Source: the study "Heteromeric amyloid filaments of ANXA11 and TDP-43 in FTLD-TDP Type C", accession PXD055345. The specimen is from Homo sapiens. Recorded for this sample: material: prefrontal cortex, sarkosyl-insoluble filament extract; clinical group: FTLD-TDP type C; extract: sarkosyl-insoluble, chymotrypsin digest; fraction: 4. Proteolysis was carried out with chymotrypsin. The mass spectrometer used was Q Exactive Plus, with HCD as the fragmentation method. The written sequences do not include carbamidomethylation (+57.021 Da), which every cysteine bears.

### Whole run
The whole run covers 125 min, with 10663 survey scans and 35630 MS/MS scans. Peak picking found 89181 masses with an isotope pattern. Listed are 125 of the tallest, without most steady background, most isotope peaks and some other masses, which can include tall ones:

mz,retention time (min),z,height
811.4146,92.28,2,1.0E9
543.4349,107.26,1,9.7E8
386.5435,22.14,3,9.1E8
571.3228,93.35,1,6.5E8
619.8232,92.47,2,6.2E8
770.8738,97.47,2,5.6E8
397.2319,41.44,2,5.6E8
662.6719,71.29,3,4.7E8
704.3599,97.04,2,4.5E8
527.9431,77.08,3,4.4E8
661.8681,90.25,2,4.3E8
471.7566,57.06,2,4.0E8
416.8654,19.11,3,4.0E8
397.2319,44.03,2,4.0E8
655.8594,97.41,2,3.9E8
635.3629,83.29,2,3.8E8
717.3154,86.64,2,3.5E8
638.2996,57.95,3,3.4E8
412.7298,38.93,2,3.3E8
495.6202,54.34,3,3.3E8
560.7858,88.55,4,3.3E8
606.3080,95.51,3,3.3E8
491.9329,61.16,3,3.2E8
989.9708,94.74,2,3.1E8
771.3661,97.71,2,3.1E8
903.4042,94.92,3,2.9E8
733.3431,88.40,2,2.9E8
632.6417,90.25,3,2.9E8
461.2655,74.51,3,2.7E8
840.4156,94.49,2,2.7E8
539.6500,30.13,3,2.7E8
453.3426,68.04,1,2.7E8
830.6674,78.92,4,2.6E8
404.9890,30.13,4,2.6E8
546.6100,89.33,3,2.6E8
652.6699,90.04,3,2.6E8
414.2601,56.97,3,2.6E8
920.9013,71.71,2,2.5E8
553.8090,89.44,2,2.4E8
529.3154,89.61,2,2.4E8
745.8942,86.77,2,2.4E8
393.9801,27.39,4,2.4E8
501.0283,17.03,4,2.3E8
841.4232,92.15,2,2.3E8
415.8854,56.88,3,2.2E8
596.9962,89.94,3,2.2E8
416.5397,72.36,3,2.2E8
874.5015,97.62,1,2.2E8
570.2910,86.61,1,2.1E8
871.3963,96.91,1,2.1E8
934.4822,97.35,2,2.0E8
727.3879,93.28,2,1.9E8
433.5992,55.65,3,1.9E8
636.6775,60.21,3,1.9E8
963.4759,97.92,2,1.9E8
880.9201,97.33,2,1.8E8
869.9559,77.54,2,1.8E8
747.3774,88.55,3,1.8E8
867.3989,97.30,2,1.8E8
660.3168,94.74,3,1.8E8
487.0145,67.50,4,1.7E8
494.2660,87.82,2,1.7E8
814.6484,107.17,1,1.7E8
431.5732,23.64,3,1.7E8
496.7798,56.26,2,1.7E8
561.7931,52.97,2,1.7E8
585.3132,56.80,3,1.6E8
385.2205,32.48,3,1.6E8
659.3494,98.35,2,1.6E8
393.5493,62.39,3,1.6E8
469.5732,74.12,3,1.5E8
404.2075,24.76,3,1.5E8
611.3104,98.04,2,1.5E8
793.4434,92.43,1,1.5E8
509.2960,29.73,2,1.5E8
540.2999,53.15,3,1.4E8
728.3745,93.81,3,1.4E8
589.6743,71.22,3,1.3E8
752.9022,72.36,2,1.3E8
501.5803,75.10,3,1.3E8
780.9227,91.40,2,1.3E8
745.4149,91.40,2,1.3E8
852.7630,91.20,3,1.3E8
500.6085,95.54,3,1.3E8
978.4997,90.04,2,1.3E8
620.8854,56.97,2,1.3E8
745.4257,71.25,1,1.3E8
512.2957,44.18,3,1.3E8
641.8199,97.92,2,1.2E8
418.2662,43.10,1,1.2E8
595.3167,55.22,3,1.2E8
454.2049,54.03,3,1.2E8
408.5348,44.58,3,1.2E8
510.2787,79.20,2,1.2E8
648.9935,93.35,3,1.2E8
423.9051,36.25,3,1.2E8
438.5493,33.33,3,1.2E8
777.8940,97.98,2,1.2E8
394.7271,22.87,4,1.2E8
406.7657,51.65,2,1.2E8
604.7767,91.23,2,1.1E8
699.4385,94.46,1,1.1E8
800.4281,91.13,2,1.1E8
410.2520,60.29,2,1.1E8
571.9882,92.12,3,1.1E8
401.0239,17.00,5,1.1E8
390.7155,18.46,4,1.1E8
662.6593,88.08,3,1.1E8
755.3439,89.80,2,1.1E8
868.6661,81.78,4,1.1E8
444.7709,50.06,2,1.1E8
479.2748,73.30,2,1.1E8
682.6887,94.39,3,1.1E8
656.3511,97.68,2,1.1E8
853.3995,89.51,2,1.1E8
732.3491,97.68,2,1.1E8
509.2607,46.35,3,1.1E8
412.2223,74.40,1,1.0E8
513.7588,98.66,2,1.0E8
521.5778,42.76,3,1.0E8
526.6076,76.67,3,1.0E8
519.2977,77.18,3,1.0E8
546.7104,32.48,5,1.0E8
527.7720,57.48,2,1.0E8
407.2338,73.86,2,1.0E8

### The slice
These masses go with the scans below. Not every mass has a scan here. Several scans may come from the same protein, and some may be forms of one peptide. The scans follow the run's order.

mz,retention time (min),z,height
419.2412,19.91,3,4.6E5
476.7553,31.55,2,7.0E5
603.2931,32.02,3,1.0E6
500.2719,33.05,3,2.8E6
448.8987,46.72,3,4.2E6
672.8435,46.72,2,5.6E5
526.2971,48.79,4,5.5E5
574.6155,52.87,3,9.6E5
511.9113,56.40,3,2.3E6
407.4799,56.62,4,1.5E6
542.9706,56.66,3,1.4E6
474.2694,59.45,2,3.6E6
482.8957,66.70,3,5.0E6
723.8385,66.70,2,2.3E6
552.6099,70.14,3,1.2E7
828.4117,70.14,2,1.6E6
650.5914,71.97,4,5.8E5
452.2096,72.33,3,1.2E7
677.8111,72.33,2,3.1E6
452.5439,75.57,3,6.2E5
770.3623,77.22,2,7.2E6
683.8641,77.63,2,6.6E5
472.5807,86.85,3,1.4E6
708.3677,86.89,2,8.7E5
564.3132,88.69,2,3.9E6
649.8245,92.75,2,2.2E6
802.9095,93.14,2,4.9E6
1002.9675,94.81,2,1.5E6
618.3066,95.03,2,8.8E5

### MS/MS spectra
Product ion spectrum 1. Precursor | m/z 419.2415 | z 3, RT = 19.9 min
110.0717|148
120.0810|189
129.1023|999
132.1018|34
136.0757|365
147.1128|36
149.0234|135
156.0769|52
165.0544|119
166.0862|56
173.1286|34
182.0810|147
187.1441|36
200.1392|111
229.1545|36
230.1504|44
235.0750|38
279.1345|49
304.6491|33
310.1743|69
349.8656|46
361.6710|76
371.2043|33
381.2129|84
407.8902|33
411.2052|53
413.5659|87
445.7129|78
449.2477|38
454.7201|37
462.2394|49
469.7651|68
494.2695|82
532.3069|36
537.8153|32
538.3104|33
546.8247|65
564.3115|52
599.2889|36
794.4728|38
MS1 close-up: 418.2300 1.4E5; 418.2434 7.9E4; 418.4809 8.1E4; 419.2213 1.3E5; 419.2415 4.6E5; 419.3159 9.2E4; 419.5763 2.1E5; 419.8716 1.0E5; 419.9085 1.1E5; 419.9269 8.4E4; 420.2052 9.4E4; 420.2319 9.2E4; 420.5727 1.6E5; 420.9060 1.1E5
Assigned peaks: 182.08 -> y1 | 310.17 -> y2 | 381.21 -> y3 | 794.47 -> y7 | 564.31 -> y10++ | 462.24 -> b4 | 537.82 -> b10++ | 532.31 -> y10-CH4SO++ | 413.57 -> parent-NH3+++ | 136.08 -> imm(Y)
Possible sequences:
1. KSM[+15.9949]VATKIAKY	secure, 99%
Source protein: Acetyl-coenzyme A synthetase 2-like, mitochondrial (ACSS1, Q9NUB1)

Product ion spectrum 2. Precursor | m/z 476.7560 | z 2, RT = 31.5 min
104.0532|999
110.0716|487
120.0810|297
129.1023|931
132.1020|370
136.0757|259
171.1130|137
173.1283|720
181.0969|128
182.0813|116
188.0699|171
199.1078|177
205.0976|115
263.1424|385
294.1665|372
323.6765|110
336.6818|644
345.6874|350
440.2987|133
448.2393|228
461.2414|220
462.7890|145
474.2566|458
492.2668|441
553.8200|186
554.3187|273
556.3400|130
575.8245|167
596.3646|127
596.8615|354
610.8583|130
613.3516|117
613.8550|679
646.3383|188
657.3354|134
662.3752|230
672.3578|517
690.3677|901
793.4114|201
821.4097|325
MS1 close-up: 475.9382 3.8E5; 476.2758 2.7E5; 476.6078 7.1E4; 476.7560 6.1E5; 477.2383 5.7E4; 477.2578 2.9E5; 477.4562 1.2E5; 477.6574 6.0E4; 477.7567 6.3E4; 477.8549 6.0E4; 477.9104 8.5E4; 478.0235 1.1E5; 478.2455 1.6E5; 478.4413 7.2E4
Assigned peaks: 132.10 -> y1 | 263.14 -> y2 | 461.24 -> y4 | 294.17 -> b2 | 492.27 -> b4 | 690.37 -> b6 | 345.69 -> b6++ | 821.41 -> b7 | 474.26 -> b4-H2O | 672.36 -> b6-H2O | 336.68 -> b6-H2O++ | 662.38 -> a6 | 793.41 -> a7 | 171.11 -> int PT-CO | 181.10 -> int PT-H2O | 199.11 -> int PT | 104.05 -> imm(M) | 110.07 -> imm(H)
Possible sequences:
1. RHPTPTML	probable, 95%
Source protein: Transcription elongation regulator 1 (TCERG1, O14776)

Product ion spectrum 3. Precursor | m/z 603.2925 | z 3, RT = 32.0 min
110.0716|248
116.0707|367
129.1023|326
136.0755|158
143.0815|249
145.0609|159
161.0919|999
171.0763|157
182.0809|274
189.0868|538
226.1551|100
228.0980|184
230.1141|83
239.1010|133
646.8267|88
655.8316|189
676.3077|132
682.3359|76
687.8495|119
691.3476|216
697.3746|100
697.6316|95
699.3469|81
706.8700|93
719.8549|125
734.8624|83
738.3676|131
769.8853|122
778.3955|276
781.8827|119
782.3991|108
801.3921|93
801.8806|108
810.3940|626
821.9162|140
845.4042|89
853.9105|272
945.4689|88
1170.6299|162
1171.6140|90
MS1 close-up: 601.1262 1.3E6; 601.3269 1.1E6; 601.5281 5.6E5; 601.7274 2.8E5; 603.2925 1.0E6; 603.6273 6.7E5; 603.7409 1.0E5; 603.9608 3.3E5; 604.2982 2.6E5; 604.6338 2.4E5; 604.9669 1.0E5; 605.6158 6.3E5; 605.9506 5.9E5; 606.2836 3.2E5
Assigned peaks: 182.08 -> y1 | 239.10 -> y2 | 676.31 -> y6 | 945.47 -> y9 | 1170.63 -> y11 | 687.85 -> y13++ | 738.37 -> y14++ | 781.88 -> y15++ | 810.39 -> y16++ | 853.91 -> y17++ | 189.09 -> b2 | 778.40 -> y16-CH4SO++ | 801.39 -> y16-H2O++ | 801.88 -> y16-NH3++ | 821.92 -> y17-CH4SO++ | 845.40 -> y17-NH3++ | 171.08 -> b2-H2O | 228.10 -> b3-H2O | 161.09 -> a2 | 145.06 -> int SG | 226.16 -> int PK | 230.11 -> int TQ | 110.07 -> imm(H) | 136.08 -> imm(Y)
Possible sequences:
1. TSGSTGM[+15.9949]PKGIVHTQAGY	secure, 99%
Source protein: Acetyl-coenzyme A synthetase 2-like, mitochondrial (ACSS1, Q9NUB1)

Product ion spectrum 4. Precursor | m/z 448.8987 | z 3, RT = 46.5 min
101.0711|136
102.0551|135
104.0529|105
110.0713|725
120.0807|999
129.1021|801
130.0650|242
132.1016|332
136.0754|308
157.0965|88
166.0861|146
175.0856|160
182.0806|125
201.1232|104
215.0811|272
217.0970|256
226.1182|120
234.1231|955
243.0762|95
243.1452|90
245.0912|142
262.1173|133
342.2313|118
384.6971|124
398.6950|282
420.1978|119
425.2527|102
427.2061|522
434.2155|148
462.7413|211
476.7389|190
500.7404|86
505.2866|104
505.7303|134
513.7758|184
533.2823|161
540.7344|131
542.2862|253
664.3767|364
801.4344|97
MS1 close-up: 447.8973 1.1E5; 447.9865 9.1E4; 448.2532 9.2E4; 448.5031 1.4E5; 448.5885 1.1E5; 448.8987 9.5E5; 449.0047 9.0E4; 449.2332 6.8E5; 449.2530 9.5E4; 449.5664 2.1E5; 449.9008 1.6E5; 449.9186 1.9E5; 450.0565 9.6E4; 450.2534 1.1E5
Assigned peaks: 132.10 -> y1 | 425.25 -> y4 | 664.38 -> y7 | 801.43 -> y8 | 513.78 -> y10++ | 542.29 -> y11++ | 262.12 -> b2 | 245.09 -> b2-NH3 | 234.12 -> a2 | 129.10 -> int GV-CO | 157.10 -> int GV | 226.12 -> int PQ | 420.20 -> int GPQH | 434.22 -> int QHPA | 533.28 -> int PAAHGV | 101.07 -> imm(Q) | 110.07 -> imm(H) | 120.08 -> imm(F)
Possible sequences:
1. NFGPQHPAAHGVL	secure, 99%
Source protein: NADH dehydrogenase [ubiquinone] iron-sulfur protein 2, mitochondrial (NDUFS2, O75306)

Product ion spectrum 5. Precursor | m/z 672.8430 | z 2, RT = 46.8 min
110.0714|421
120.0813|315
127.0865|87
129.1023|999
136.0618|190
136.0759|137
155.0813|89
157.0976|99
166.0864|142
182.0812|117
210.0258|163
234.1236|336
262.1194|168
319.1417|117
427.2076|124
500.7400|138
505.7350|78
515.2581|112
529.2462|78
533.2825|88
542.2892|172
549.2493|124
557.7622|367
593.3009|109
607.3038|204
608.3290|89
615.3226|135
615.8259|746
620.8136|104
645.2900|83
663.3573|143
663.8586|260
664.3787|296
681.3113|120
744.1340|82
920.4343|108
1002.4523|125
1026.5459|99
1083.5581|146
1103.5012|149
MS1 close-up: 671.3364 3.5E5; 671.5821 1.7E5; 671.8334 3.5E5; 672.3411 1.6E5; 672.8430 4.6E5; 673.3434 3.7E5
Same neutral mass as scan 4, at another charge and at about the same time. The peaks in common include that scan's b2, y7 and y11++.
Assigned peaks: 664.38 -> y7 | 1026.55 -> y10 | 1083.56 -> y11 | 542.29 -> y11++ | 615.83 -> y12++ | 262.12 -> b2 | 319.14 -> b3 | 681.31 -> b6 | 920.43 -> b9 | 529.25 -> b10++ | 557.76 -> b11++ | 607.30 -> b12++ | 549.25 -> b11-NH3++ | 234.12 -> a2 | 127.09 -> int GP-CO | 129.10 -> int GV-CO | 155.08 -> int GP | 157.10 -> int GV | 533.28 -> int PAAHGV | 110.07 -> imm(H) | 120.08 -> imm(F)
Possible sequences:
1. NFGPQHPAAHGVL	secure, 99%
Source protein: NADH dehydrogenase [ubiquinone] iron-sulfur protein 2, mitochondrial (NDUFS2, O75306)

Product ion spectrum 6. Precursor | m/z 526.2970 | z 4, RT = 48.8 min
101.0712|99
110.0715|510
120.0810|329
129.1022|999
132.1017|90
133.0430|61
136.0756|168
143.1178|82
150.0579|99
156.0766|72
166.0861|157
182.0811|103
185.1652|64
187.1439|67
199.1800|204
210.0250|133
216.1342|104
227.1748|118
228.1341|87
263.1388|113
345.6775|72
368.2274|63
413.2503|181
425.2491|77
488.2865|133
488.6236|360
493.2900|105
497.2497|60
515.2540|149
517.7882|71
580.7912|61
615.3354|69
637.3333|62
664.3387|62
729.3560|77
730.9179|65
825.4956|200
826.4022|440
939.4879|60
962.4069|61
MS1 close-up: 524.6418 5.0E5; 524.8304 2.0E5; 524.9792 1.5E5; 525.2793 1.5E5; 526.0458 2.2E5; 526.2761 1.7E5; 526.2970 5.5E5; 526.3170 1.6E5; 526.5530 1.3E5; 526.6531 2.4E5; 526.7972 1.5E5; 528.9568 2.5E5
Assigned peaks: none made
Possible sequences: none found

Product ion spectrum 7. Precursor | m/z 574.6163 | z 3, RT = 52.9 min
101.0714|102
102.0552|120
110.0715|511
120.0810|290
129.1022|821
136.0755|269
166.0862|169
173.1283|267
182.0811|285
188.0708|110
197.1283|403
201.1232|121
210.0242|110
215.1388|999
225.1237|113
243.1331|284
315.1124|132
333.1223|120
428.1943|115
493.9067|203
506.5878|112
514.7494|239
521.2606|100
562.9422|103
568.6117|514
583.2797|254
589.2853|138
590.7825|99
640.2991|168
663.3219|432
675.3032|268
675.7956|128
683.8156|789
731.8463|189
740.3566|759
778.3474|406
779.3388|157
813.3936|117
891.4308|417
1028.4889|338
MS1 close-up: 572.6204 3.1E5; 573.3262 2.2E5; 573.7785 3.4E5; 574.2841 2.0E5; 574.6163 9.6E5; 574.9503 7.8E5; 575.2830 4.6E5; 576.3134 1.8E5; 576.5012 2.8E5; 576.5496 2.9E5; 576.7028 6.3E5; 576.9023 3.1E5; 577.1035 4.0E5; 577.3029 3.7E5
Assigned peaks: 663.32 -> y5 | 778.35 -> y6 | 891.43 -> y7 | 1028.49 -> y8 | 514.75 -> y8++ | 583.28 -> y9++ | 640.30 -> y10++ | 683.82 -> y11++ | 740.36 -> y12++ | 493.91 -> y12+++ | 243.13 -> b2 | 675.30 -> y11-NH3++ | 731.85 -> y12-NH3++ | 225.12 -> b2-H2O | 813.39 -> b7-H2O | 521.26 -> b9-H2O++ | 102.06 -> a1 | 215.14 -> a2 | 568.61 -> parent-H2O+++ | 173.13 -> int LS-CO | 201.12 -> int LS | 101.07 -> imm(Q) | 110.07 -> imm(H)
Possible sequences:
1. ELLSNHHLDSQSRW	secure, 99%
Source protein: Transcription elongation regulator 1 (TCERG1, O14776)

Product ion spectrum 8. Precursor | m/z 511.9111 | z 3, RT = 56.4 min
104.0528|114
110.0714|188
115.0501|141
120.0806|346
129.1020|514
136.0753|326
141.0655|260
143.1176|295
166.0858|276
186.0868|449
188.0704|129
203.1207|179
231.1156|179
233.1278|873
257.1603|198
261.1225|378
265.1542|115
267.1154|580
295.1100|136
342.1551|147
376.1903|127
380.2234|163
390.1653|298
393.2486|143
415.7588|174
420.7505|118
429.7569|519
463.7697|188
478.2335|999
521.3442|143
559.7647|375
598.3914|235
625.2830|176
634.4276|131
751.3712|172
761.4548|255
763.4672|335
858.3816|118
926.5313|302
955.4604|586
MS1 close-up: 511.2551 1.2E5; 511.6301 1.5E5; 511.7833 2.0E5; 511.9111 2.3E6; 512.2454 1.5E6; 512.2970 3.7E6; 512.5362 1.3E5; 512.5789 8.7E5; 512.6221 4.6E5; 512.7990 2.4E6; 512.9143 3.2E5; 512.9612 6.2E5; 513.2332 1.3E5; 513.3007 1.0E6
Assigned peaks: 342.16 -> y2 | 955.46 -> y8 | 478.23 -> y8++ | 559.76 -> y9++ | 625.28 -> y10++ | 115.05 -> b2 | 186.09 -> b3 | 104.05 -> imm(M) | 110.07 -> imm(H) | 136.08 -> imm(Y)
Possible sequences:
1. GGAVMYPSKETAHW	probable, 90%
Source protein: NADH dehydrogenase [ubiquinone] iron-sulfur protein 2, mitochondrial (NDUFS2, O75306)

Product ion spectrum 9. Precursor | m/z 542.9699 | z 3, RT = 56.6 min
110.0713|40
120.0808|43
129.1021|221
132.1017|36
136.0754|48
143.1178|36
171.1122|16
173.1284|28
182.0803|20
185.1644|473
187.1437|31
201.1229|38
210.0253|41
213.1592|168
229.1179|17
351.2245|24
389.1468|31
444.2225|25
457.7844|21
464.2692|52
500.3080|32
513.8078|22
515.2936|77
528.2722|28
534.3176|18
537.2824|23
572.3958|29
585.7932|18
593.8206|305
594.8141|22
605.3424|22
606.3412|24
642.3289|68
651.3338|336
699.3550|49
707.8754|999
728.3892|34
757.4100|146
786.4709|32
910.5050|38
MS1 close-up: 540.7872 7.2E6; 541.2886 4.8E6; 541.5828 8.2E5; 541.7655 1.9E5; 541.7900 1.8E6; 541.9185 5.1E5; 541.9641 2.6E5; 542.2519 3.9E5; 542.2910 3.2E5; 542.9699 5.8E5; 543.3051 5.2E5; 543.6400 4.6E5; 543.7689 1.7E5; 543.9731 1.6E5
Assigned peaks: 132.10 -> y1 | 572.40 -> y4 | 351.22 -> y5++ | 464.27 -> y7++ | 513.81 -> y8++ | 593.82 -> y9++ | 651.33 -> y10++ | 707.88 -> y11++ | 757.41 -> y12++ | 213.16 -> b2 | 910.51 -> y7-NH3 | 642.33 -> y10-H2O++ | 185.16 -> a2 | 201.12 -> int LD-CO | 229.12 -> int LD | 389.15 -> int LDC
Possible sequences:
1. LVLDCVPEERRKL	secure, 99%
Source protein: Transcription elongation regulator 1 (TCERG1, O14776)

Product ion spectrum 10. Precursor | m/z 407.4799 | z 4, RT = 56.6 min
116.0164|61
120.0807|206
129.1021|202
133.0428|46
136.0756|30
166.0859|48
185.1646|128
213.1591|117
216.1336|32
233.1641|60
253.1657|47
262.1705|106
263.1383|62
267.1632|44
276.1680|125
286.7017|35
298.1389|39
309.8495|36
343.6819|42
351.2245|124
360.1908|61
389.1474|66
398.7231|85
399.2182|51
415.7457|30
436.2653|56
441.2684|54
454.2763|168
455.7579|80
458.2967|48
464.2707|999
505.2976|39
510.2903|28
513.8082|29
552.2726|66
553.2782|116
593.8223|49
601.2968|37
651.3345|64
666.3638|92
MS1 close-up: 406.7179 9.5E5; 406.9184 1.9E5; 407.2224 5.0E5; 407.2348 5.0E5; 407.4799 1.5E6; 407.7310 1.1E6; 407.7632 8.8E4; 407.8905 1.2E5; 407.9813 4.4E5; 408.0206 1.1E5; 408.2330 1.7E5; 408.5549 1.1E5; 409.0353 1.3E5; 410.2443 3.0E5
The same neutral mass as scan 9, in a different charge state and at about the same time. The peaks in common include that scan's b2, y5++, y7++, y8++, y9++ and y10++.
Assigned peaks: 286.70 -> y4++ | 351.22 -> y5++ | 415.75 -> y6++ | 464.27 -> y7++ | 309.85 -> y7+++ | 513.81 -> y8++ | 593.82 -> y9++ | 651.33 -> y10++ | 213.16 -> b2 | 441.27 -> b4 | 601.30 -> b5 | 455.76 -> y7-NH3++ | 505.30 -> y8-NH3++ | 185.16 -> a2 | 389.15 -> int LDC | 133.04 -> imm(C(cam))
Possible sequences:
1. LVLDCVPEERRKL	secure, 99%
Source protein: Transcription elongation regulator 1 (TCERG1, O14776)

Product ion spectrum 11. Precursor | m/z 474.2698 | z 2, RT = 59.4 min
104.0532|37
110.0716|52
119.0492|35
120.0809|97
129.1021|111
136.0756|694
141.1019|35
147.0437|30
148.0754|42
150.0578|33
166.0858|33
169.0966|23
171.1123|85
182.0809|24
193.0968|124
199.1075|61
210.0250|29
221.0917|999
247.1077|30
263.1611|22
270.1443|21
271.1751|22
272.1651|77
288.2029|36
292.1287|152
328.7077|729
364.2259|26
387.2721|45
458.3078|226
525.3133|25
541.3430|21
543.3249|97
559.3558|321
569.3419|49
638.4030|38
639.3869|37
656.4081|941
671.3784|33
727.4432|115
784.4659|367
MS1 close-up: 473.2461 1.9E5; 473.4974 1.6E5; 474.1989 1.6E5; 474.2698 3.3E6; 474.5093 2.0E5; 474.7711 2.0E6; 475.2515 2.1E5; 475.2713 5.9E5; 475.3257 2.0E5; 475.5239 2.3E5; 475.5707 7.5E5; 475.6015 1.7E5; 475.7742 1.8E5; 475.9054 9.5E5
Assigned peaks: 288.20 -> y2 | 387.27 -> y3 | 458.31 -> y4 | 559.36 -> y5 | 656.41 -> y6 | 328.71 -> y6++ | 727.44 -> y7 | 364.23 -> y7++ | 784.47 -> y8 | 221.09 -> b2 | 292.13 -> b3 | 271.18 -> y2-NH3 | 541.34 -> y5-H2O | 638.40 -> y6-H2O | 639.39 -> y6-NH3 | 193.10 -> a2 | 141.10 -> int AP-CO | 169.10 -> int AP | 171.11 -> int AV | 199.11 -> int PT | 270.14 -> int APT | 525.31 -> int PTAVR | 136.08 -> imm(Y)
Possible sequences:
1. YGAPTAVRL	secure, 99%
Source protein: Acetyl-coenzyme A synthetase 2-like, mitochondrial (ACSS1, Q9NUB1)

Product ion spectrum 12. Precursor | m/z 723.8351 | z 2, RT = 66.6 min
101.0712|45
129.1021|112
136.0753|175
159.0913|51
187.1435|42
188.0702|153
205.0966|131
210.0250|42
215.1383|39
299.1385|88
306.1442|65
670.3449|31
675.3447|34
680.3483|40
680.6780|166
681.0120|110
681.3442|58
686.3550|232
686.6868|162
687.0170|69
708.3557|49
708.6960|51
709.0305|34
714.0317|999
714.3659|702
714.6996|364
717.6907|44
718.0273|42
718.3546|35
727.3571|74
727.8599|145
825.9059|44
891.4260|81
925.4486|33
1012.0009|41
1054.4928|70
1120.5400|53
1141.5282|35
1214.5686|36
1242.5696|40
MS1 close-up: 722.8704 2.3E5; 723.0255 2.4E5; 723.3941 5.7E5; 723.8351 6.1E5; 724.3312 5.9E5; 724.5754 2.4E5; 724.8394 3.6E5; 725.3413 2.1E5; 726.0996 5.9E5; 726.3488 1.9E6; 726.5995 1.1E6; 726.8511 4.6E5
Assigned peaks: 205.10 -> y1 | 306.14 -> y2 | 1120.54 -> y9 | 925.45 -> b7 | 1054.49 -> b8 | 1141.53 -> b9 | 1242.57 -> b10 | 299.14 -> a2 | 136.08 -> imm(Y) | 159.09 -> imm(W)
Possible sequences:
1. YYNNRTLESTW	secure, 99%
Source protein: Transcription elongation regulator 1 (TCERG1, O14776)

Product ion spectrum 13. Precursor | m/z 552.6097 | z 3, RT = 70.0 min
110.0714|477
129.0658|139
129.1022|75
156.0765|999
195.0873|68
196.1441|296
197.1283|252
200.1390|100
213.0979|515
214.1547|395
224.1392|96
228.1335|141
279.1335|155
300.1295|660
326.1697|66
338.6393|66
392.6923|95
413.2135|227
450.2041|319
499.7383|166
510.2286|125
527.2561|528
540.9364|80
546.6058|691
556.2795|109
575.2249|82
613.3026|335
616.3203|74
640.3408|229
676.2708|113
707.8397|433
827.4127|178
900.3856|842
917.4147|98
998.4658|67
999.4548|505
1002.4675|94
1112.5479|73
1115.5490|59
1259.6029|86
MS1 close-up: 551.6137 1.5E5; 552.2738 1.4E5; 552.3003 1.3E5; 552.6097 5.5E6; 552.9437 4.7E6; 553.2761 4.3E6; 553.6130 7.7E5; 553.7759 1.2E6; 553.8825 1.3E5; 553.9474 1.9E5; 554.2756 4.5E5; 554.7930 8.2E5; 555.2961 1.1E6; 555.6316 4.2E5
Assigned peaks: 156.08 -> y1 | 213.10 -> y2 | 300.13 -> y3 | 413.21 -> y4 | 527.26 -> y5 | 640.34 -> y6 | 707.84 -> y13++ | 917.41 -> b8 | 195.09 -> y2-H2O | 510.23 -> y5-NH3 | 224.14 -> b2-H2O | 326.17 -> b3-NH3 | 392.69 -> b7-H2O++ | 900.39 -> b8-NH3 | 450.20 -> b8-H2O++ | 998.47 -> b9-H2O | 999.45 -> b9-NH3 | 499.74 -> b9-H2O++ | 1112.55 -> b10-NH3 | 556.28 -> b10-H2O++ | 613.30 -> b11-H2O++ | 214.15 -> a2 | 546.61 -> parent-H2O+++ | 200.14 -> int IN-CO | 228.13 -> int IN | 110.07 -> imm(H)
Possible sequences:
1. QITGRMDDVINISGH	secure, 99%
Source protein: Acetyl-coenzyme A synthetase 2-like, mitochondrial (ACSS1, Q9NUB1)

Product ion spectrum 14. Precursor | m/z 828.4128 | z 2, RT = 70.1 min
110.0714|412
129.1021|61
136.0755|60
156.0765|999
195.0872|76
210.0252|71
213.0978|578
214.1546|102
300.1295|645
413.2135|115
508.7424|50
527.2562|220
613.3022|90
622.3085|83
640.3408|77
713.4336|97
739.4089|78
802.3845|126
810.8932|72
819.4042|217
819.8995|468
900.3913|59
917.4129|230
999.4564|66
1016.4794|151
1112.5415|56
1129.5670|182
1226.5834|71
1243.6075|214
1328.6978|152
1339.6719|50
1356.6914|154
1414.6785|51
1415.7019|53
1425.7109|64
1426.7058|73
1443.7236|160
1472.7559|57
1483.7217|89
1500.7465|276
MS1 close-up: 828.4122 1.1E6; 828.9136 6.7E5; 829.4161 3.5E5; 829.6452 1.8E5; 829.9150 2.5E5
The same neutral mass as scan 13, at another charge and at about the same time. Shared peaks include scan 13's b8, y1, y2, y3, y4, y5 and y6.
Assigned peaks: 156.08 -> y1 | 213.10 -> y2 | 300.13 -> y3 | 413.21 -> y4 | 527.26 -> y5 | 640.34 -> y6 | 739.41 -> y7 | 1414.68 -> y13 | 802.38 -> b7 | 917.41 -> b8 | 1016.48 -> b9 | 508.74 -> b9++ | 1129.57 -> b10 | 1243.61 -> b11 | 622.31 -> b11++ | 1356.69 -> b12 | 1443.72 -> b13 | 1500.75 -> b14 | 195.09 -> y2-H2O | 900.39 -> b8-NH3 | 999.46 -> b9-NH3 | 1112.54 -> b10-NH3 | 1226.58 -> b11-NH3 | 613.30 -> b11-H2O++ | 1339.67 -> b12-NH3 | 1425.71 -> b13-H2O | 1426.71 -> b13-NH3 | 1483.72 -> b14-NH3 | 214.15 -> a2 | 1328.70 -> a12 | 1472.76 -> a14 | 819.40 -> parent-H2O++ | 819.90 -> parent-NH3++ | 110.07 -> imm(H)
Possible sequences:
1. QITGRMDDVINISGH	secure, 99%
Source protein: Acetyl-coenzyme A synthetase 2-like, mitochondrial (ACSS1, Q9NUB1)

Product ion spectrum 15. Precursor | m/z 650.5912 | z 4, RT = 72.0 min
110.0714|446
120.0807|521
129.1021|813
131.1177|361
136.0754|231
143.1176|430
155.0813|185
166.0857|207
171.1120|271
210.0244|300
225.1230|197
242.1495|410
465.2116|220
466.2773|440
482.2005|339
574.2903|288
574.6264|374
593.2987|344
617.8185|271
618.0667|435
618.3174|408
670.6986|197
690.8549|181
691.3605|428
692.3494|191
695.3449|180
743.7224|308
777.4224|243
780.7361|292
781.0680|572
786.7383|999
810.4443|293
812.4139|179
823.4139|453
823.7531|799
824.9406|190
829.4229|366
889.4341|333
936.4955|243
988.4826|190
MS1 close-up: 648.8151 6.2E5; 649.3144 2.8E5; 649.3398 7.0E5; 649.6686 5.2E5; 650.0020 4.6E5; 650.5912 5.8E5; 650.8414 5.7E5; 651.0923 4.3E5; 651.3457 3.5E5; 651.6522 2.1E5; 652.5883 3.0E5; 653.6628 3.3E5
Assigned peaks: 466.28 -> y3 | 695.34 -> y5 | 823.41 -> y6 | 936.50 -> y7 | 743.72 -> y18+++ | 786.74 -> y19+++ | 829.42 -> y20+++ | 242.15 -> b2 | 225.12 -> b2-NH3 | 110.07 -> imm(H) | 136.08 -> imm(Y)
Possible sequences:
1. IQESDQHLKDVEKILQNDKRY	probable, 90%
Source protein: Transcription elongation regulator 1 (TCERG1, O14776)

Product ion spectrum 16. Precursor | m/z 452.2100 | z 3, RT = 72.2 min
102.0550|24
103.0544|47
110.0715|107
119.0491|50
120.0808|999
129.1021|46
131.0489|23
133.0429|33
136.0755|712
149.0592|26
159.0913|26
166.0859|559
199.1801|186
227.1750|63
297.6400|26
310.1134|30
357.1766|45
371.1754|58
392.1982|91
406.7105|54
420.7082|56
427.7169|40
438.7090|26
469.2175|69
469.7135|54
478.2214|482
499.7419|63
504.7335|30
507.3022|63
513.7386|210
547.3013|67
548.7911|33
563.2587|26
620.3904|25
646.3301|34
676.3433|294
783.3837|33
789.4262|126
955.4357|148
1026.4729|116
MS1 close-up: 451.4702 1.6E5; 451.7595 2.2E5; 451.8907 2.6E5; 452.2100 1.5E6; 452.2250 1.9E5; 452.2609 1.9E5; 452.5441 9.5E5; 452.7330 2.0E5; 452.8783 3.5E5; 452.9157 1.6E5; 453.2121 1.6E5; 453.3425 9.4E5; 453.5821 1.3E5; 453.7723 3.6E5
Assigned peaks: 166.09 -> y1 | 310.11 -> b3 | 297.64 -> b5++ | 371.18 -> b6++ | 420.71 -> b7++ | 955.44 -> b8 | 478.22 -> b8++ | 1026.47 -> b9 | 513.74 -> b9++ | 469.22 -> b8-H2O++ | 504.73 -> b9-H2O++ | 110.07 -> imm(H) | 120.08 -> imm(F) | 136.08 -> imm(Y)
Possible sequences:
1. GDHQRFVDAYF	secure, 99%
Source protein: Acetyl-coenzyme A synthetase 2-like, mitochondrial (ACSS1, Q9NUB1)

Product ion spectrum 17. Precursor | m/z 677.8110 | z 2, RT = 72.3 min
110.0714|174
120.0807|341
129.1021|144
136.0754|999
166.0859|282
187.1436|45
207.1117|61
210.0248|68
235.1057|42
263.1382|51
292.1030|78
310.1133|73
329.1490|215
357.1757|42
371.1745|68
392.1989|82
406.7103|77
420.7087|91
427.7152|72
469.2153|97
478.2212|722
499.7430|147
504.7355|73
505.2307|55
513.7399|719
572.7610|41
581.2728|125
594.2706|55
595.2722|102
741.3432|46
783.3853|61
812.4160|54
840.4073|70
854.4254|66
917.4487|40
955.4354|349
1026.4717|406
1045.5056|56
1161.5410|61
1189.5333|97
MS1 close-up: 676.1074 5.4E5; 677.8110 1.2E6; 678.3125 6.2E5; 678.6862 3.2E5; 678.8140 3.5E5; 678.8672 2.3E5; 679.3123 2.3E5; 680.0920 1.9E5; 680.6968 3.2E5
The same neutral mass as scan 16, at another charge and at about the same time. Shared peaks include scan 16's b3, b6++, b7++, b8, b8++, b9, b9++ and y1.
Assigned peaks: 166.09 -> y1 | 329.15 -> y2 | 917.45 -> y7 | 1045.51 -> y8 | 310.11 -> b3 | 594.27 -> b5 | 741.34 -> b6 | 371.17 -> b6++ | 840.41 -> b7 | 420.71 -> b7++ | 955.44 -> b8 | 478.22 -> b8++ | 1026.47 -> b9 | 513.74 -> b9++ | 1189.53 -> b10 | 595.27 -> b10++ | 292.10 -> b3-H2O | 469.22 -> b8-H2O++ | 504.74 -> b9-H2O++ | 505.23 -> b9-NH3++ | 812.42 -> a7 | 1161.54 -> a10 | 207.11 -> int AY-CO | 235.11 -> int AY | 110.07 -> imm(H) | 120.08 -> imm(F) | 136.08 -> imm(Y)
Possible sequences:
1. GDHQRFVDAYF	secure, 99%
Source protein: Acetyl-coenzyme A synthetase 2-like, mitochondrial (ACSS1, Q9NUB1)

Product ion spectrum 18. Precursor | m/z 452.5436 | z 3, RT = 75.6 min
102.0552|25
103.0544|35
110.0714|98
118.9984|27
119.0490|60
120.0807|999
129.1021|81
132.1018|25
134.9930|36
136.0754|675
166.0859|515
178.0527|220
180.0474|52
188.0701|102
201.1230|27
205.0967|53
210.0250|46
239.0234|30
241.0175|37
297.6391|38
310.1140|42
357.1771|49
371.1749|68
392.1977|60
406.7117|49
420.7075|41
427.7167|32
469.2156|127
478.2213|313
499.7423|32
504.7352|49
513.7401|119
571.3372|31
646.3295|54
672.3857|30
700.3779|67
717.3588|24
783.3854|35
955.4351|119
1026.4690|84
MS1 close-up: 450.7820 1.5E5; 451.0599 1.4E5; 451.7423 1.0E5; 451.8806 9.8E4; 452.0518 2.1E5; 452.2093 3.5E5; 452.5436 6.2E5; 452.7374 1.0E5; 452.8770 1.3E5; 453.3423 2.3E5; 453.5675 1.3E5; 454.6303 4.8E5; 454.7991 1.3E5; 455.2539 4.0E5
Assigned peaks: 166.09 -> y1 | 310.11 -> b3 | 297.64 -> b5++ | 371.17 -> b6++ | 420.71 -> b7++ | 955.44 -> b8 | 478.22 -> b8++ | 1026.47 -> b9 | 513.74 -> b9++ | 469.22 -> b8-H2O++ | 504.74 -> b9-H2O++ | 110.07 -> imm(H) | 120.08 -> imm(F) | 136.08 -> imm(Y)
Possible sequences:
1. GDHQRFVDAYF isolated at M+1	secure, 99%
Source protein: Acetyl-coenzyme A synthetase 2-like, mitochondrial (ACSS1, Q9NUB1)

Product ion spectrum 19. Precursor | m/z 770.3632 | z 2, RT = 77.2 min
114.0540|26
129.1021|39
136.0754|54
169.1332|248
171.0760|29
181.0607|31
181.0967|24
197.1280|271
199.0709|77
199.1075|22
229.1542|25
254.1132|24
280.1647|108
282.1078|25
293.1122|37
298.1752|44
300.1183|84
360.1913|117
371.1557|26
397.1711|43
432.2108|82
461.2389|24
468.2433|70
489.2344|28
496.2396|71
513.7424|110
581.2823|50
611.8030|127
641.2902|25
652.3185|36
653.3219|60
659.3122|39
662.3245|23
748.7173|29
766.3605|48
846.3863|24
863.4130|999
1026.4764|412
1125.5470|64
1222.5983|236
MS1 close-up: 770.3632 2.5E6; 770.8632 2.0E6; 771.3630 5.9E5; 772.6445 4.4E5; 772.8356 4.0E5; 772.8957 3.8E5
Assigned peaks: 581.28 -> y4 | 652.32 -> y5 | 766.36 -> y6 | 863.41 -> y7 | 432.21 -> y7++ | 1026.48 -> y8 | 513.74 -> y8++ | 1125.55 -> y9 | 1222.60 -> y10 | 611.80 -> y10++ | 662.32 -> y11++ | 846.39 -> y7-NH3 | 653.32 -> y11-H2O++ | 199.07 -> b2-H2O | 300.12 -> b3-H2O | 397.17 -> b4-H2O | 496.24 -> b5-H2O | 169.13 -> int PV-CO | 181.10 -> int TP-H2O | 197.13 -> int PV | 199.11 -> int TP | 280.16 -> int TPV-H2O | 298.18 -> int TPV | 360.19 -> int PVY | 461.24 -> int TPVY | 136.08 -> imm(Y)
Possible sequences:
1. ESTPVYPNAGRYW	secure, 99%
Source protein: Acetyl-coenzyme A synthetase 2-like, mitochondrial (ACSS1, Q9NUB1)

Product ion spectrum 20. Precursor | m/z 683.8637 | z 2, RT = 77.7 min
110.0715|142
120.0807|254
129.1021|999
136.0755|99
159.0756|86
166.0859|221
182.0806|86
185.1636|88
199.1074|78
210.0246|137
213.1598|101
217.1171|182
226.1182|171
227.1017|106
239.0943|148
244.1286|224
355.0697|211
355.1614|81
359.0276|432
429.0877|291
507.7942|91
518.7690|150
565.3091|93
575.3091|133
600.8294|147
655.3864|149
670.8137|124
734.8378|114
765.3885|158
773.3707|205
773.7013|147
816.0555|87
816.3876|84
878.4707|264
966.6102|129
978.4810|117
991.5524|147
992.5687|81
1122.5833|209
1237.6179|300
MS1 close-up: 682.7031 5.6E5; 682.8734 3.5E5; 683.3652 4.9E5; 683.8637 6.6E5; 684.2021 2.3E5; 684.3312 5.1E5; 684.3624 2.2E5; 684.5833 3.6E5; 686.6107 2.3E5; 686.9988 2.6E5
Assigned peaks: 166.09 -> y1 | 765.39 -> y7 | 878.47 -> y8 | 991.55 -> y9 | 1122.58 -> y10 | 1237.62 -> y11 | 244.13 -> b2 | 565.31 -> b10++ | 600.83 -> b11++ | 226.12 -> b2-H2O | 227.10 -> b2-NH3 | 120.08 -> imm(F)
Possible sequences:
1. KDMLLERGVSAF isolated at M+1	secure, 99%
Source protein: Transcription elongation regulator 1 (TCERG1, O14776)

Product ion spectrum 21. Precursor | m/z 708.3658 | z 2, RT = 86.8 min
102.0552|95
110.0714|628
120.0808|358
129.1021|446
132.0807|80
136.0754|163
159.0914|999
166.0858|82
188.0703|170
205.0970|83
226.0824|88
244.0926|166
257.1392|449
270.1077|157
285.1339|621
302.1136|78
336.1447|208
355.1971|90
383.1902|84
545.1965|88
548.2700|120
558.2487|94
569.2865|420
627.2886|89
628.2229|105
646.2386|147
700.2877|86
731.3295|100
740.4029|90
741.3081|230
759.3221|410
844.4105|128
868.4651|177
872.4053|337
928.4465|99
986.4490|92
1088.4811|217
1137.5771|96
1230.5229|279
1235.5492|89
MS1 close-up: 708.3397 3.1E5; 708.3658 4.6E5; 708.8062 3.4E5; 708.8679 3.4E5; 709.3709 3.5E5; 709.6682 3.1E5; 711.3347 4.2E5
Assigned peaks: 166.09 -> y1 | 548.27 -> y5 | 740.40 -> b6 | 868.47 -> b7 | 569.29 -> b10++ | 270.11 -> int PGD | 383.19 -> int PGDI | 110.07 -> imm(H) | 120.08 -> imm(F)
Possible sequences:
1. KLVFDHQPGDIF	probable, 85%
Source protein: Acetyl-coenzyme A synthetase 2-like, mitochondrial (ACSS1, Q9NUB1)

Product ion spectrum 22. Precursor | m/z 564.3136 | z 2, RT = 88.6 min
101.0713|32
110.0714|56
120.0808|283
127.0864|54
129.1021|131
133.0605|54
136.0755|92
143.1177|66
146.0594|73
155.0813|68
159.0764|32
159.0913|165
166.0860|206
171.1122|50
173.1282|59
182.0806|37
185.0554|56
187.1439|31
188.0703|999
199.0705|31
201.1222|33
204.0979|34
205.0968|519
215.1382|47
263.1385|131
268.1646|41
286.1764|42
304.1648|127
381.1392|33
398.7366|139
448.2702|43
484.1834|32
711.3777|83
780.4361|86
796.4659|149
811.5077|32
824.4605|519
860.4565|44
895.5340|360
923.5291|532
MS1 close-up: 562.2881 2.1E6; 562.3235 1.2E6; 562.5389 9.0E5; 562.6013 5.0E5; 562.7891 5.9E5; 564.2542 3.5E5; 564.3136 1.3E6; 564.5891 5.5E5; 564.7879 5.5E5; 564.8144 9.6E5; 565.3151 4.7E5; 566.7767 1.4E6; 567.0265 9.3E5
Assigned peaks: 205.10 -> y1 | 304.16 -> y2 | 860.46 -> y7 | 155.08 -> b2 | 268.16 -> b3 | 711.38 -> b7 | 824.46 -> b8 | 923.53 -> b9 | 127.09 -> a2 | 796.47 -> a8 | 895.53 -> a9 | 159.09 -> imm(W)
Possible sequences:
1. GPLARDTLVW	secure, 99%
Source protein: Acetyl-coenzyme A synthetase 2-like, mitochondrial (ACSS1, Q9NUB1)

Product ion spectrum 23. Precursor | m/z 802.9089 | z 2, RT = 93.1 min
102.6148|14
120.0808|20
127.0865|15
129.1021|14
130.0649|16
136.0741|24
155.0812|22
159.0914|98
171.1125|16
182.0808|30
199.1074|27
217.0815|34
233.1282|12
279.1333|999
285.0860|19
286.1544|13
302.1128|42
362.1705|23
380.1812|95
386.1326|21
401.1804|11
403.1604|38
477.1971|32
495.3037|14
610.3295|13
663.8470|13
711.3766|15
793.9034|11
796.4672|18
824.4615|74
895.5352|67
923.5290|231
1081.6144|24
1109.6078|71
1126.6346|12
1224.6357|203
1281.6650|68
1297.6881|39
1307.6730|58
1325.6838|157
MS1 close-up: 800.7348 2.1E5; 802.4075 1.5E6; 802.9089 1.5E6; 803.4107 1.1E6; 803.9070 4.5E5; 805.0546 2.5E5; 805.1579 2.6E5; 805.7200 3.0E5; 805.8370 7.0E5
Assigned peaks: 182.08 -> y1 | 279.13 -> y2 | 380.18 -> y3 | 155.08 -> b2 | 495.30 -> b5 | 610.33 -> b6 | 711.38 -> b7 | 824.46 -> b8 | 923.53 -> b9 | 1109.61 -> b10 | 1224.64 -> b11 | 1325.68 -> b12 | 362.17 -> y3-H2O | 477.20 -> y4-H2O | 1307.67 -> b12-H2O | 127.09 -> a2 | 796.47 -> a8 | 895.54 -> a9 | 1081.61 -> a10 | 1297.69 -> a12 | 171.11 -> int TP-CO | 199.11 -> int TP | 217.08 -> int DT | 286.15 -> int VW | 302.11 -> int WD | 401.18 -> int VWD | 403.16 -> int WDT | 136.07 -> imm(Y) | 159.09 -> imm(W)
Possible sequences:
1. GPLARDTLVWDTPY isolated at M+1	secure, 99%
Source protein: Acetyl-coenzyme A synthetase 2-like, mitochondrial (ACSS1, Q9NUB1)

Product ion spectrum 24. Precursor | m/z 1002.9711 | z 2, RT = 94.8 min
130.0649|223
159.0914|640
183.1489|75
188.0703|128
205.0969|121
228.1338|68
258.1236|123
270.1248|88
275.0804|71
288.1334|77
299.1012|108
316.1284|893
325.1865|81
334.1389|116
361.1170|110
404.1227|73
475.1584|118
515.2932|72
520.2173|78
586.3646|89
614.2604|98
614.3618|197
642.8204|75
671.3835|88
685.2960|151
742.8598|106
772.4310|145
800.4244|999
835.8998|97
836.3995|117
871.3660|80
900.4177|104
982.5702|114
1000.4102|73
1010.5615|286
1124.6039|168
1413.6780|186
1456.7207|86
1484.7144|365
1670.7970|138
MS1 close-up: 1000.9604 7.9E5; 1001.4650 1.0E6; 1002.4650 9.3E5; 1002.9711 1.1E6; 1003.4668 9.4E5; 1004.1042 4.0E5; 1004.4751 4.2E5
Assigned peaks: 205.10 -> y1 | 334.14 -> y2 | 520.22 -> y3 | 515.29 -> b5 | 614.36 -> b6 | 671.38 -> b7 | 800.42 -> b8 | 1010.56 -> b10 | 1124.60 -> b11 | 642.82 -> b12++ | 1413.68 -> b13 | 1484.71 -> b14 | 742.86 -> b14++ | 1670.80 -> b15 | 835.90 -> b15++ | 900.42 -> b16++ | 316.13 -> y2-H2O | 586.36 -> a6 | 772.43 -> a8 | 982.57 -> a10 | 1456.72 -> a14 | 228.13 -> int IN | 258.12 -> int AW | 275.08 -> int NC | 325.19 -> int PIN | 361.12 -> int CEA | 404.12 -> int NCE | 475.16 -> int NCEA | 614.26 -> int PINCE | 685.30 -> int PINCEA | 159.09 -> imm(W) | 836.40 -> b15++ isotope
Possible sequences:
1. RTLGSVGEPINCEAWEW isolated at M+1	secure, 99%
Source protein: Acetyl-coenzyme A synthetase 2-like, mitochondrial (ACSS1, Q9NUB1)

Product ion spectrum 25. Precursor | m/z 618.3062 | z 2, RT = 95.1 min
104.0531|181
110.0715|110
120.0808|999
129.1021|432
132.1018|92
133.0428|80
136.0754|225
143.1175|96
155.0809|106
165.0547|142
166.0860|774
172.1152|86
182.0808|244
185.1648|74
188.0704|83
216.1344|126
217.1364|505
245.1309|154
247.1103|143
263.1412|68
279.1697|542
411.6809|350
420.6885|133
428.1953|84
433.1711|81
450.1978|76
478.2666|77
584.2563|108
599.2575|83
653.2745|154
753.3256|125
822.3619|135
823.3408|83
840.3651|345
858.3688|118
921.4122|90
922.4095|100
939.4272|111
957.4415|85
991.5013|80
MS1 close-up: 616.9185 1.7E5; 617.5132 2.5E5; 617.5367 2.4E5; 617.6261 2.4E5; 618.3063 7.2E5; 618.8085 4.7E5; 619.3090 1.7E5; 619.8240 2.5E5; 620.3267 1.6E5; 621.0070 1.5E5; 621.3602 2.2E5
Assigned peaks: 166.09 -> y1 | 279.17 -> y2 | 155.08 -> b2 | 428.20 -> b4 | 599.26 -> b6 | 858.37 -> b9 | 957.44 -> b10 | 653.27 -> b7-NH3 | 753.33 -> b8-H2O | 840.37 -> b9-H2O | 939.43 -> b10-H2O | 120.08 -> imm(F) | 133.04 -> imm(C(cam))
Possible sequences:
1. GPLCNGATSVLF	secure, 99%
Source protein: Acetyl-coenzyme A synthetase 2-like, mitochondrial (ACSS1, Q9NUB1)

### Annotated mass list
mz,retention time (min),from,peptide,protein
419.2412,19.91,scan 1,KSM[+15.9949]VATKIAKY,ACSS1
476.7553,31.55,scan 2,RHPTPTML,TCERG1
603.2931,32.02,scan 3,TSGSTGM[+15.9949]PKGIVHTQAGY,ACSS1
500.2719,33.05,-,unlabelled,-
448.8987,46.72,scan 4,NFGPQHPAAHGVL,NDUFS2
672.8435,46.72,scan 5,NFGPQHPAAHGVL,NDUFS2
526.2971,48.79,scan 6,unlabelled,-
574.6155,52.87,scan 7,ELLSNHHLDSQSRW,TCERG1
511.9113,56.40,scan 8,GGAVMYPSKETAHW,NDUFS2
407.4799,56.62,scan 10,LVLDCVPEERRKL,TCERG1
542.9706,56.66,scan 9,LVLDCVPEERRKL,TCERG1
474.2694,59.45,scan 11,YGAPTAVRL,ACSS1
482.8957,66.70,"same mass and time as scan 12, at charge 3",YYNNRTLESTW,TCERG1
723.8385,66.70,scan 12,YYNNRTLESTW,TCERG1
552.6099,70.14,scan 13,QITGRMDDVINISGH,ACSS1
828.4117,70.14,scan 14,QITGRMDDVINISGH,ACSS1
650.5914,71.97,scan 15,IQESDQHLKDVEKILQNDKRY,TCERG1
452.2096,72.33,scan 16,GDHQRFVDAYF,ACSS1
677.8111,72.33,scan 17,GDHQRFVDAYF,ACSS1
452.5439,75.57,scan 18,GDHQRFVDAYF isolated at M+1,ACSS1
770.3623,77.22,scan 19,ESTPVYPNAGRYW,ACSS1
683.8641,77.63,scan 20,KDMLLERGVSAF isolated at M+1,TCERG1
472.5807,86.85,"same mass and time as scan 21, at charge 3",KLVFDHQPGDIF,ACSS1
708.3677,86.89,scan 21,KLVFDHQPGDIF,ACSS1
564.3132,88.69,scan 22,GPLARDTLVW,ACSS1
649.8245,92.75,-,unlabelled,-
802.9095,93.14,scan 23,GPLARDTLVWDTPY isolated at M+1,ACSS1
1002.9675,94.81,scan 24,RTLGSVGEPINCEAWEW isolated at M+1,ACSS1
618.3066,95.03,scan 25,GPLCNGATSVLF,ACSS1

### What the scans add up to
- Scans 1, 3, 11, 13, 14, 16, 17, 18, 19, 21, 22, 23, 24 and 25: 11 peptides of Acetyl-coenzyme A synthetase 2-like, mitochondrial (ACSS1, Q9NUB1). These scans cover residues 74-87, 294-311, 320-331, 349-373, 385-393, 411-427, 512-522, 544-558 and 613-623 of its 689 residues.
- Scans 2, 7, 9, 10, 12, 15 and 20: 6 peptides of Transcription elongation regulator 1 (TCERG1, O14776). These scans cover residues 447-457, 588-595, 667-678, 801-814 and 1037-1070 of its 1098 residues.
- Scans 4, 5 and 8: 2 peptides of NADH dehydrogenase [ubiquinone] iron-sulfur protein 2, mitochondrial (NDUFS2, O75306). These scans cover residues 48-61 and 83-95 of its 463 residues.